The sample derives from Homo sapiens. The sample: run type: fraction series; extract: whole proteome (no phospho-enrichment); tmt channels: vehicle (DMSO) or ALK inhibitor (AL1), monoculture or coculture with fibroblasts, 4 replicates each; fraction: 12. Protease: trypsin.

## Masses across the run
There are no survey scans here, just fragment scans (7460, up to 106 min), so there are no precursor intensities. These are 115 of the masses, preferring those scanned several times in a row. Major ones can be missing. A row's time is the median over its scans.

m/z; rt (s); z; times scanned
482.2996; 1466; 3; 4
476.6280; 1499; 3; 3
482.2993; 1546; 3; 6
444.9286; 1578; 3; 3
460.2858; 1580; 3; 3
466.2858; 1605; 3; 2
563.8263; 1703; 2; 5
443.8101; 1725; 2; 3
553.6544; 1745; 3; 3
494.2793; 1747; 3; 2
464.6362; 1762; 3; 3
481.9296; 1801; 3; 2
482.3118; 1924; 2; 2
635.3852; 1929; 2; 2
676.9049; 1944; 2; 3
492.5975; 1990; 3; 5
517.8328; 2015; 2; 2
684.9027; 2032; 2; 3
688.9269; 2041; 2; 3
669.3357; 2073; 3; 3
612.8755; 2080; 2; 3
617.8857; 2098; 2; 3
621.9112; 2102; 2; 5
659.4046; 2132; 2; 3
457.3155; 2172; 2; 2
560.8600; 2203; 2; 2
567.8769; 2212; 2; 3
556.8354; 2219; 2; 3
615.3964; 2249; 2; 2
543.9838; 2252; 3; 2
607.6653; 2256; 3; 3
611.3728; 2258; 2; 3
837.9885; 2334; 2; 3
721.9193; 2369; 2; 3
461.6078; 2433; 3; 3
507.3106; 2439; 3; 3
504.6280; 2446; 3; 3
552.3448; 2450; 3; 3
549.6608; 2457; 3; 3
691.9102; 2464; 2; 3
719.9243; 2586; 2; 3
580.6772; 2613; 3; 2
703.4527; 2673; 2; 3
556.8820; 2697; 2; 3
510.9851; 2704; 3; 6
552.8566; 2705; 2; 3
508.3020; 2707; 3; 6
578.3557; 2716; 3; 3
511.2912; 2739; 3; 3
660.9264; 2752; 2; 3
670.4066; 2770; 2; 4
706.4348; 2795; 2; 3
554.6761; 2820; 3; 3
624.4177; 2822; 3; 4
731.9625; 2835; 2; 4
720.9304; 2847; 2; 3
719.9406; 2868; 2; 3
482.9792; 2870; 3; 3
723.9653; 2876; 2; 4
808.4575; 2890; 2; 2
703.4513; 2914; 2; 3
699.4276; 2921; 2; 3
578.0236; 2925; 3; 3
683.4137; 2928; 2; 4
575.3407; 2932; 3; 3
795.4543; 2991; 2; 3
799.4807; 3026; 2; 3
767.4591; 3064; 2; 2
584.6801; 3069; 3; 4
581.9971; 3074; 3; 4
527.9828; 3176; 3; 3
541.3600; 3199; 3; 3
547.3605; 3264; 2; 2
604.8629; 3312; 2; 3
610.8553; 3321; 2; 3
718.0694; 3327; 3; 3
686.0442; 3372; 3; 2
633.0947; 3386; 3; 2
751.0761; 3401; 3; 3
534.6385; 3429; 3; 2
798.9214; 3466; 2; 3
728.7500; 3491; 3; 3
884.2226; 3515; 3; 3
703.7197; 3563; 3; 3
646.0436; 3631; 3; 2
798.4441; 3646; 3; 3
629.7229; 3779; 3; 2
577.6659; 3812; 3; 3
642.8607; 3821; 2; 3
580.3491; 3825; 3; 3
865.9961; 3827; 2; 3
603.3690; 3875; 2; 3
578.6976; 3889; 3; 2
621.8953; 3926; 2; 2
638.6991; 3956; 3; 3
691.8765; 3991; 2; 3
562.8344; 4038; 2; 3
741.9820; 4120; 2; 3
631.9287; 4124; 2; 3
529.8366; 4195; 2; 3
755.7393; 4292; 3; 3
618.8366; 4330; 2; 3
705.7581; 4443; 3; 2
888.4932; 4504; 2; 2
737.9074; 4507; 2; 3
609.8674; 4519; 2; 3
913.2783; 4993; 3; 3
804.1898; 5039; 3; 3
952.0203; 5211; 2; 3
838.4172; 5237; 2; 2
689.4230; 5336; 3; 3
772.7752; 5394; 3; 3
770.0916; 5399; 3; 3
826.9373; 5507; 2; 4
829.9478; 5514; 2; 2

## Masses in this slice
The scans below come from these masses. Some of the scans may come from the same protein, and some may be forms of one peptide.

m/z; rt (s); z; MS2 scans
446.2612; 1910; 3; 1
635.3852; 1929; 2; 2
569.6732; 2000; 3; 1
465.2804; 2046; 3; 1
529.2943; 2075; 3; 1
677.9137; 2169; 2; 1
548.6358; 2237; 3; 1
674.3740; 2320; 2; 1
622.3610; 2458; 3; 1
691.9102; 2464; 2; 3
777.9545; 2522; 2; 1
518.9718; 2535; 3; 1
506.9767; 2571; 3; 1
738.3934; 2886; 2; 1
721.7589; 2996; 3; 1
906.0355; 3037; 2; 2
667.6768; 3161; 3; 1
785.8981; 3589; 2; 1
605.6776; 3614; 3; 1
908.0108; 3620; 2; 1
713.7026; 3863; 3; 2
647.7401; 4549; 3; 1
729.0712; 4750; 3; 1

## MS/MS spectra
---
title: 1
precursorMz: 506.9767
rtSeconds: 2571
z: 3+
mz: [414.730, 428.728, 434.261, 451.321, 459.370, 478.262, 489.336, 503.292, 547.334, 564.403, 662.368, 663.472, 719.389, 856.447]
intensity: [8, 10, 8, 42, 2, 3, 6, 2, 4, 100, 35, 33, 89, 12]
Assignments:
451.321 y1 +K(+304.21)
564.403 y2 +L
663.472 y3 +V
434.261 b1 +(+304.21)-E
662.368 b3 +LD
719.389 b4 +G
856.447 b5 +H
428.728 b5^2
478.262 b6^2 +V
Candidate sequences:
- (+304.21)-ELDGHVLK(+304.21), probability 99%
Protein: Pumilio homolog 1 (PUM1, Q14671) (or a close relative)

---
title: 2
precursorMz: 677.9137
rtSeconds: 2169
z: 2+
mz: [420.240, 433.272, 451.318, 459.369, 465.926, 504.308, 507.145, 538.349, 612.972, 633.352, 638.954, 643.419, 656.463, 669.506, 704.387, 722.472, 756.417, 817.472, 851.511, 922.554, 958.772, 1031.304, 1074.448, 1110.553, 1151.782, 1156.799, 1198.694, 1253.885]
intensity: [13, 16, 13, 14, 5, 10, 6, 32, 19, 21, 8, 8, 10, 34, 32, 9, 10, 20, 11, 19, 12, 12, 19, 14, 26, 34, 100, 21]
Assignments:
451.318 y1 +K(+304.21)
538.349 y2 +S
722.472 y4 +AI
851.511 y5 +E
922.554 y6 +A
433.272 b1 +(+304.21)-Q
504.308 b2 +A
633.352 b3 +E
704.387 b4 +A
817.472 b5 +I
Candidate sequences:
- (+304.21)-QAEAISK(+304.21), probability 99%
Protein: KRR1 small subunit processome component homolog (KRR1, Q13601)

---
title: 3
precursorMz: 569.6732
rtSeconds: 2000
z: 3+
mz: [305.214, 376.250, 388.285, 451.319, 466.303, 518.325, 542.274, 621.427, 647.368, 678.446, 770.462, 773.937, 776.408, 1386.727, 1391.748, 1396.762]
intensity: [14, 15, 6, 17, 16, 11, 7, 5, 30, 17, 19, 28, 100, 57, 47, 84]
Assignments:
451.319 y1 +K(+304.21)
621.427 y3 +GL
678.446 y4 +G
466.303 y6^2 +PR
376.250 b1 +(+304.21)-A
518.325 b3 +AA
647.368 b4 +E
776.408 b5 +E
305.214 whole tag
Candidate sequences:
- (+304.21)-AAAEEPRGGLK(+304.21), probability 99%
Protein: AF4/FMR2 family member 4 (AFF4, Q9UHB7)

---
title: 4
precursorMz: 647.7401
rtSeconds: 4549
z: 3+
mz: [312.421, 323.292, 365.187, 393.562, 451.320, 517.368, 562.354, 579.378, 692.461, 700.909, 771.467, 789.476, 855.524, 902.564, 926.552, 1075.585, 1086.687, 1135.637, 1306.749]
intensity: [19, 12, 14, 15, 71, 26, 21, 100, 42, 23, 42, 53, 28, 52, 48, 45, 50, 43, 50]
Assignments:
451.320 y1 +K(+304.21)
579.378 y2 +Q
692.461 y3 +L
855.524 y4 +Y
926.552 y5 +A
517.368 b2 +(+304.21)-LV
789.476 b5 +GQS
902.564 b6 +I
1086.687 b8 +IA
562.354 y2-NH3
771.467 b5-H2O
Candidate sequences:
- (+304.21)-LVGQSIIAYLQK(+304.21), probability 99%
Protein: Coatomer subunit alpha (COPA, P53621)

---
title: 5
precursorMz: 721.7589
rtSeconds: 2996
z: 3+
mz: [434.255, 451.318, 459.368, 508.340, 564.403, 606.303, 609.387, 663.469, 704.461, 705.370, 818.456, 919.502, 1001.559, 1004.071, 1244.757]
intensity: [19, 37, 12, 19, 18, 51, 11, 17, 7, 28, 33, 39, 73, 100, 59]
Assignments:
451.318 y1 +K(+304.21)
564.403 y2 +L
663.469 y3 +V
1244.757 y8
434.255 b1 +(+304.21)-E
606.303 b3 +GD
705.370 b4 +V
818.456 b5 +L
919.502 b6 +T
Candidate sequences:
- (+304.21)-EGDVLTPEQARVLK(+304.21), probability 99%
Protein: mRNA turnover protein 4 homolog (MRTO4, Q9UKD2)

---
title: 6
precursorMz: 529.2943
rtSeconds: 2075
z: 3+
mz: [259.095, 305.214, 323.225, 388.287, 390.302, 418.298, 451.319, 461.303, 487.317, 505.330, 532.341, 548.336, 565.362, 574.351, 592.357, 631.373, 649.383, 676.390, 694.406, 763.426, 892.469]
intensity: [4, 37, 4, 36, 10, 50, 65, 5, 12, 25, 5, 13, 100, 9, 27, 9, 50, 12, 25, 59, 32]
Assignments:
451.319 y1 +K(+304.21)
565.362 y2 +N
694.406 y3 +E
418.298 b1 +(+304.21)-L
505.330 b2 +S
592.357 b3 +S
649.383 b4 +G
763.426 b5 +N
892.469 b6 +E
548.336 y2-NH3
676.390 y3-H2O
487.317 b2-H2O
574.351 b3-H2O
631.373 b4-H2O
390.302 a1
305.214 whole tag
Candidate sequences:
- (+304.21)-LSSGNEENK(+304.21), probability 99%
Protein: Cysteine and histidine-rich domain-containing protein 1 (CHORDC1, Q9UHD1)

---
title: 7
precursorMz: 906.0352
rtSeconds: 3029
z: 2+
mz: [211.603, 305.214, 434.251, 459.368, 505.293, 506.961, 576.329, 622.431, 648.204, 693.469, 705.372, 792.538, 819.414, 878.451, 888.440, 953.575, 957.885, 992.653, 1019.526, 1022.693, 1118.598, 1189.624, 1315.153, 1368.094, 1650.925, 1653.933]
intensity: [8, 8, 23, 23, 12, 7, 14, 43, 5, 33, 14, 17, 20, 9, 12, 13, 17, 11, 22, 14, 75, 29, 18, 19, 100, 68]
Assignments: no ion series assigned
Candidate sequences: unknown

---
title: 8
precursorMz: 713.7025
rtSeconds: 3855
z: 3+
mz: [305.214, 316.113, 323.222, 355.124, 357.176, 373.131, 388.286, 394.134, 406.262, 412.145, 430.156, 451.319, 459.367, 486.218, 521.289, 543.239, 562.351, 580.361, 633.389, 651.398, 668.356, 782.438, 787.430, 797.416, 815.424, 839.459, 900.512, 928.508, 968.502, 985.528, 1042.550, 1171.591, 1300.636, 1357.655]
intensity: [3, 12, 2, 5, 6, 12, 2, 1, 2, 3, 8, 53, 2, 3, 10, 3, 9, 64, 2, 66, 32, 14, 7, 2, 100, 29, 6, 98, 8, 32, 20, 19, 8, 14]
Assignments:
451.319 y1 +K(+304.21)
580.361 y2 +E
651.398 y3 +A
782.438 y4 +M
839.459 y5 +G
968.502 y6 +E
406.262 b1 +(+304.21)-T
521.289 b2 +D
668.356 b3 +F
815.424 b4 +F
928.508 b5 +I
985.528 b6 +G
1042.550 b7 +G
1171.591 b8 +E
1300.636 b9 +E
1357.655 b10 +G
562.351 y2-H2O
633.389 y3-H2O
797.416 b4-H2O
787.430 a4
900.512 a5
316.113 int GEE
357.176 int IGGE
305.214 whole tag
Candidate sequences:
- (+304.21)-TDFFIGGEEGMAEK(+304.21), probability 99%
Protein: Nuclear migration protein nudC (NUDC, Q9Y266)

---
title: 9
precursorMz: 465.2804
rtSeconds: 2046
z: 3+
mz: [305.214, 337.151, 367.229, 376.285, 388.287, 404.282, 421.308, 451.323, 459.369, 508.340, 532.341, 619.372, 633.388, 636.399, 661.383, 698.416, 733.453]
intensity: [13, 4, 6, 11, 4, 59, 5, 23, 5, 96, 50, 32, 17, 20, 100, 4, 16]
Assignments:
451.323 y1 +K(+304.21)
508.340 y2 +G
636.399 y3 +Q
733.453 y4 +P
367.229 y4^2
404.282 b1 +(+304.21)-V
532.341 b2 +Q
661.383 b3 +E
619.372 y3-NH3
376.285 a1
633.388 a3
305.214 whole tag
Candidate sequences:
- (+304.21)-VQEPQGK(+304.21), probability 99%
Protein: Vitamin K epoxide reductase complex subunit 1 (VKORC1, Q9BQB6)

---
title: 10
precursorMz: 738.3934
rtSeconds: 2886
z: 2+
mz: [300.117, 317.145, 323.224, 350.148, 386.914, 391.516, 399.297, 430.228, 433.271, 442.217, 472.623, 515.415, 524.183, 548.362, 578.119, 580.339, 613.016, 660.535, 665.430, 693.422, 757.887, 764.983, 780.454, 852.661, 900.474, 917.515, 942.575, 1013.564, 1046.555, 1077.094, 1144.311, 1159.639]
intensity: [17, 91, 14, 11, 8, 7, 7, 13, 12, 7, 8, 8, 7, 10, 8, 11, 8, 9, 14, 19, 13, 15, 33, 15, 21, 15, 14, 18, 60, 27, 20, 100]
Assignments:
317.145 y3 +PNS
430.228 y4 +L
433.271 b1 +(+304.21)-Q
580.339 b2 +F
693.422 b3 +I
780.454 b4 +S
917.515 b5 +H
1046.555 b6 +E
1159.639 b7 +L
300.117 y3-NH3
665.430 a3
Candidate sequences:
- (+304.21)-QFISHELPNS, probability 99%
Protein: Alpha/beta hydrolase domain-containing protein 17C (ABHD17C, Q6PCB6)

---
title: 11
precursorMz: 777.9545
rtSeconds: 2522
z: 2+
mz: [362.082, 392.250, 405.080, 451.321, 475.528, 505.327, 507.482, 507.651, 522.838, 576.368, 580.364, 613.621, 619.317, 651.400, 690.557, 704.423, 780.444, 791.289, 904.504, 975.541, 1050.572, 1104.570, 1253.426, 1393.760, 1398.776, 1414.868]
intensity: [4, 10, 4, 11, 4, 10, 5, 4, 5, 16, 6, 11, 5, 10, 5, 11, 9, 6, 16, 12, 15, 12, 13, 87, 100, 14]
Assignments:
451.321 y1 +K(+304.21)
580.364 y2 +E
651.400 y3 +A
780.444 y4 +E
1050.572 y7 +AQA
392.250 b1 +(+304.21)-S
505.327 b2 +L
576.368 b3 +A
704.423 b4 +Q
904.504 b6 +AE
975.541 b7 +A
1104.570 b8 +E
Candidate sequences:
- (+304.21)-SLAQAEAEK(+304.21), probability 99%
Protein: Plectin (PLEC, Q15149)

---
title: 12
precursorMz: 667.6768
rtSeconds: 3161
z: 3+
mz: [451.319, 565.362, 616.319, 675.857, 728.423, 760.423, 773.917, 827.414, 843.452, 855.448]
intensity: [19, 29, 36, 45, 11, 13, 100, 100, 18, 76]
Assignments:
451.319 y1 +K(+304.21)
565.362 y2 +N
728.423 y3 +Y
843.452 y4 +D
616.319 b5
827.414 b7 +PN
Candidate sequences:
- (+42.01)-AQRAFPNPYADYNK(+304.21), probability 90%
Protein: Glutathione S-transferase LANCL1 (LANCL1, O43813)

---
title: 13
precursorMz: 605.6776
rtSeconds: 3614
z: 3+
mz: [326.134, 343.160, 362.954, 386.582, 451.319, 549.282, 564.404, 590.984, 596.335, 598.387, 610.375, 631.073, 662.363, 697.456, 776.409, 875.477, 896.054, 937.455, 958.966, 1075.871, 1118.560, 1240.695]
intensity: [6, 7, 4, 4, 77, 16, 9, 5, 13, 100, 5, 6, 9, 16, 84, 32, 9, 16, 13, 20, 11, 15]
Assignments:
451.319 y1 +K(+304.21)
598.387 y2 +F
697.456 y3 +V
549.282 b2 +(+304.21)-ED
662.363 b3 +L
776.409 b4 +N
875.477 b5 +V
1118.560 b7 +NE
343.160 int DLN
Candidate sequences:
- (+304.21)-EDLNVNEVFK(+304.21), probability 99%
Protein: Ras-related protein Rab-23 (RAB23, Q9ULC3)

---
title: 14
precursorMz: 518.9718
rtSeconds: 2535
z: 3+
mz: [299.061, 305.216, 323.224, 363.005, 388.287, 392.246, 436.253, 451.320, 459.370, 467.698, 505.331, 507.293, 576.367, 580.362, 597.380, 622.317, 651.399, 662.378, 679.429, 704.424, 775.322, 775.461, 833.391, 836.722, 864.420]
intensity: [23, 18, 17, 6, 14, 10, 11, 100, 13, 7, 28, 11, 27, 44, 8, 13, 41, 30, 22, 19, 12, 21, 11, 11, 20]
Same neutral mass as scan 11, at another charge and at about the same time. Recurring here: that scan's b1, b2, b3, b4, y1, y2 and y3.
Assignments:
451.320 y1 +K(+304.21)
580.362 y2 +E
651.399 y3 +A
392.246 b1 +(+304.21)-S
505.331 b2 +L
576.367 b3 +A
704.424 b4 +Q
775.461 b5 +A
305.216 whole tag
Candidate sequences:
- (+304.21)-SLAQAEAEK(+304.21), probability 99%
Protein: Plectin (PLEC, Q15149)

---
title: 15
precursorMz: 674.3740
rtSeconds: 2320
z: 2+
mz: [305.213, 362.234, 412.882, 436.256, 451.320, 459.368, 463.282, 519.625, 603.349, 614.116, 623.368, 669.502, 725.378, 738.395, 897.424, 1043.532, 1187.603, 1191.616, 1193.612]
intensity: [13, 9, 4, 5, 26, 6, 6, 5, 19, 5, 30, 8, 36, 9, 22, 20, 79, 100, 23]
Assignments:
451.320 y1 +K(+304.21)
623.368 y3 +GD
738.395 y4 +D
362.234 b1 +(+304.21)-G
463.282 b2 +T
725.378 b4 +FD
897.424 b6 +GD
305.213 whole tag
Candidate sequences:
- (+304.21)-GTFDGDK(+304.21), probability 99%
Protein: Pumilio homolog 1 (PUM1, Q14671)

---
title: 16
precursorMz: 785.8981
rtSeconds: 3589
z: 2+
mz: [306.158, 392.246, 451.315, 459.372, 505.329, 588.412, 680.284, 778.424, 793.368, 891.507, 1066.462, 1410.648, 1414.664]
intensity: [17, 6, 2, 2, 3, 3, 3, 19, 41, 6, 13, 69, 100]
Assignments:
306.158 y2 +MR
680.284 y5 +MNE
793.368 y6 +L
1066.462 y9 +GTD
392.246 b1 +(+304.21)-S
505.329 b2 +L
778.424 b5 +GTD
891.507 b6 +L
Candidate sequences:
- (+304.21)-SLGTDLMNEMR, probability 99%
Protein: Integrin beta-1 (ITGB1, P05556)

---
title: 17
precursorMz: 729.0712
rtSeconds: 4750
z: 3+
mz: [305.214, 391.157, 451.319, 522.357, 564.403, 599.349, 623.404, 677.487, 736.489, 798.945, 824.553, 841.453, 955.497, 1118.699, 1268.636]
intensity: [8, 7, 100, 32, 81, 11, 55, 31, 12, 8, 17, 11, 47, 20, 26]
Assignments:
451.319 y1 +K(+304.21)
522.357 y2 +A
623.404 y3 +T
736.489 y4 +I
599.349 b2 +(+304.21)-FF
841.453 b4 +NQ
955.497 b5 +N
1268.636 b8-H2O
305.214 whole tag
Candidate sequences:
- (+304.21)-FFNQNIMSYITAK(+304.21), probability 99%
Protein: Striatin-interacting protein 1 (STRIP1, Q5VSL9)

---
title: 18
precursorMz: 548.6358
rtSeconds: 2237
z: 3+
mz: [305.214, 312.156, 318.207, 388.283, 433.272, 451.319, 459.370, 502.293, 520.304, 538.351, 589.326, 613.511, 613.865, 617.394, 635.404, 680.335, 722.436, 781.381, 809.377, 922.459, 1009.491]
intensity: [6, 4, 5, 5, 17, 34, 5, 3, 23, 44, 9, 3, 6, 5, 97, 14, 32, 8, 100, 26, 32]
Assignments:
451.319 y1 +K(+304.21)
538.351 y2 +S
635.404 y3 +P
318.207 y3^2
722.436 y4 +S
433.272 b1 +(+304.21)-Q
520.304 b2 +S
680.335 b3 +C(+57.02)
809.377 b4 +E
922.459 b5 +L
1009.491 b6 +S
617.394 y3-H2O
502.293 b2-H2O
781.381 a4
305.214 whole tag
Candidate sequences:
- (+304.21)-QSC(+57.02)ELSPSK(+304.21), probability 99%
Protein: Ras GTPase-activating protein 1 (RASA1, P20936)

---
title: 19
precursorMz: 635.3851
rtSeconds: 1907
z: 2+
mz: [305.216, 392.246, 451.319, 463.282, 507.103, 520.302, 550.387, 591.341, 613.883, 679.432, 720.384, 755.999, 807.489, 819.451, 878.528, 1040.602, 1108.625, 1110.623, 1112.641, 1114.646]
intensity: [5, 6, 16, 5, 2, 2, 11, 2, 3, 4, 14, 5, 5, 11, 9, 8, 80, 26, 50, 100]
Assignments:
451.319 y1 +K(+304.21)
550.387 y2 +V
679.432 y3 +E
807.489 y5 +GA
878.528 y6 +A
392.246 b1 +(+304.21)-S
463.282 b2 +A
520.302 b3 +G
591.341 b4 +A
720.384 b5 +E
819.451 b6 +V
305.216 whole tag
Candidate sequences:
- (+304.21)-SAGAEVK(+304.21), probability 99%
Protein: Transforming acidic coiled-coil-containing protein 1 (TACC1, O75410)

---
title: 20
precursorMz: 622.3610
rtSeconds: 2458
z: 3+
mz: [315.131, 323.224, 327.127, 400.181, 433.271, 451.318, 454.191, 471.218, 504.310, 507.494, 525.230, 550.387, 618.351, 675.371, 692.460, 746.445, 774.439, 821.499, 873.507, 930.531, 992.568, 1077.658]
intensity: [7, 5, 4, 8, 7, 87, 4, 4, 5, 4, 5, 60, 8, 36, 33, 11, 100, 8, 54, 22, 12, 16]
Assignments:
451.318 y1 +K(+304.21)
550.387 y2 +V
692.460 y4 +AA
821.499 y5 +E
992.568 y7 +GN
433.271 b1 +(+304.21)-Q
504.310 b2 +A
618.351 b3 +N
675.371 b4 +G
774.439 b5 +V
873.507 b6 +V
930.531 b7 +G
746.445 a5
315.131 int NEA
400.181 int VGNE
Candidate sequences:
- (+304.21)-QANGVVGNEAAVK(+304.21), probability 99%
Protein: Translocation protein SEC63 homolog (SEC63, Q9UGP8)

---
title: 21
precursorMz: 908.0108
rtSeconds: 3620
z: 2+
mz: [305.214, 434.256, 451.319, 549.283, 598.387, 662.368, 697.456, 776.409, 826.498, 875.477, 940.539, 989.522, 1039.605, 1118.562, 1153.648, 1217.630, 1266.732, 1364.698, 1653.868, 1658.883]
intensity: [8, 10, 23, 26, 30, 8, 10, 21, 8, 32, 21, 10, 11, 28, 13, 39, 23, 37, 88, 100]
Same neutral mass as scan 13, at another charge and at about the same time. Shared peaks include that scan's b2, b3, b4, b5, b7, y1, y2 and y3.
Assignments:
451.319 y1 +K(+304.21)
598.387 y2 +F
697.456 y3 +V
826.498 y4 +E
940.539 y5 +N
1039.605 y6 +V
1153.648 y7 +N
1266.732 y8 +L
434.256 b1 +(+304.21)-E
549.283 b2 +D
662.368 b3 +L
776.409 b4 +N
875.477 b5 +V
989.522 b6 +N
1118.562 b7 +E
1217.630 b8 +V
1364.698 b9 +F
305.214 whole tag
Candidate sequences:
- (+304.21)-EDLNVNEVFK(+304.21), probability 99%
Protein: Ras-related protein Rab-23 (RAB23, Q9ULC3)

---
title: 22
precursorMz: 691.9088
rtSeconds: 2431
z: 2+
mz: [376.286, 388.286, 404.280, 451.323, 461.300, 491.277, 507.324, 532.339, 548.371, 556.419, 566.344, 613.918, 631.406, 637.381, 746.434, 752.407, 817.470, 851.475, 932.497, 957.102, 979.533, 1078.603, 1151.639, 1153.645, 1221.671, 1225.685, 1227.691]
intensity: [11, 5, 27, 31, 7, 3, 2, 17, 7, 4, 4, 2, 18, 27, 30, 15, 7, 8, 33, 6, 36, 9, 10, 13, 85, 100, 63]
Assignments:
451.323 y1 +K(+304.21)
566.344 y2 +D
637.381 y3 +A
752.407 y4 +D
851.475 y5 +V
979.533 y7 +GA
404.280 b1 +(+304.21)-V
461.300 b2 +G
532.339 b3 +A
631.406 b4 +V
746.434 b5 +D
817.470 b6 +A
932.497 b7 +D
376.286 a1
Candidate sequences:
- (+304.21)-VGAVDADK(+304.21), probability 99%
Protein: Protein disulfide-isomerase A6 (PDIA6, Q15084)

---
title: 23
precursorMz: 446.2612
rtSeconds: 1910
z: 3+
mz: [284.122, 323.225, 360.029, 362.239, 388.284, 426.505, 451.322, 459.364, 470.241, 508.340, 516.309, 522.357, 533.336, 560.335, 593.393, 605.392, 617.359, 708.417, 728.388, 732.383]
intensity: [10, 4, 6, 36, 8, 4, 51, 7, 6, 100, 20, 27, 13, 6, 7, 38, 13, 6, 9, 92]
Assignments:
451.322 y1 +K(+304.21)
508.340 y2 +G
605.392 y3 +P
362.239 b1 +(+304.21)-G
560.335 b3 +PT
617.359 b4 +G
732.383 b5 +D
Candidate sequences:
- (+304.21)-GPTGDPGK(+304.21), probability 99%
Protein: Collagen alpha-2(I) chain (COL1A2, P08123)

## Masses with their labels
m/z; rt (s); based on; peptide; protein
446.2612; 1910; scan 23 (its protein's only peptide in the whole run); (+304.21)-GPTGDPGK(+304.21); COL1A2 (rests on one peptide)
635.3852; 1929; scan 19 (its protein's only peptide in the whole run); (+304.21)-SAGAEVK(+304.21); TACC1 (rests on one peptide)
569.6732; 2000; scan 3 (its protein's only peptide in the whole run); (+304.21)-AAAEEPRGGLK(+304.21); AFF4 (rests on one peptide)
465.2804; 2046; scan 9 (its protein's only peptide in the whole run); (+304.21)-VQEPQGK(+304.21); VKORC1 (rests on one peptide)
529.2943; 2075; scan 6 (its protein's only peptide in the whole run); (+304.21)-LSSGNEENK(+304.21); CHORDC1 (rests on one peptide)
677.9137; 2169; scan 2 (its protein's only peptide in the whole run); (+304.21)-QAEAISK(+304.21); KRR1 (rests on one peptide)
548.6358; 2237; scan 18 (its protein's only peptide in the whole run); (+304.21)-QSC(+57.02)ELSPSK(+304.21); RASA1 (rests on one peptide)
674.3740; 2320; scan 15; (+304.21)-GTFDGDK(+304.21); PUM1
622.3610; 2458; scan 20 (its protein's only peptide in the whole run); (+304.21)-QANGVVGNEAAVK(+304.21); SEC63 (rests on one peptide)
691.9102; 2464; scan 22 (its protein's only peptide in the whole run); (+304.21)-VGAVDADK(+304.21); PDIA6 (rests on one peptide)
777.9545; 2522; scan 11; (+304.21)-SLAQAEAEK(+304.21); PLEC
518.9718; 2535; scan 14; (+304.21)-SLAQAEAEK(+304.21); PLEC
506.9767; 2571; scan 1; (+304.21)-ELDGHVLK(+304.21); PUM1 (or a close relative)
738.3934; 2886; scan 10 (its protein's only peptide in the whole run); (+304.21)-QFISHELPNS; ABHD17C (rests on one peptide)
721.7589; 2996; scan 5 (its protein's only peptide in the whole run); (+304.21)-EGDVLTPEQARVLK(+304.21); MRTO4 (rests on one peptide)
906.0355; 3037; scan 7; unassigned; -
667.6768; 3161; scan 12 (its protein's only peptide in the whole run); (+42.01)-AQRAFPNPYADYNK(+304.21); LANCL1 (rests on one peptide)
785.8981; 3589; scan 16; (+304.21)-SLGTDLMNEMR; ITGB1
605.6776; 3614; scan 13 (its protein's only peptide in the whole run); (+304.21)-EDLNVNEVFK(+304.21); RAB23 (rests on one peptide)
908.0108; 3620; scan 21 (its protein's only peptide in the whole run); (+304.21)-EDLNVNEVFK(+304.21); RAB23 (rests on one peptide)
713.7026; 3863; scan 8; (+304.21)-TDFFIGGEEGMAEK(+304.21); NUDC
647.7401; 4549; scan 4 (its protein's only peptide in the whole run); (+304.21)-LVGQSIIAYLQK(+304.21); COPA (rests on one peptide)
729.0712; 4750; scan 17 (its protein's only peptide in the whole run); (+304.21)-FFNQNIMSYITAK(+304.21); STRIP1 (rests on one peptide)

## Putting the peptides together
- Scans 1 and 15: 2 peptides of Pumilio homolog 1 (PUM1, Q14671). These scans cover residues 259-265 and 956-963 of its 1186 residues. 1 of the peptides could also come from a close relative.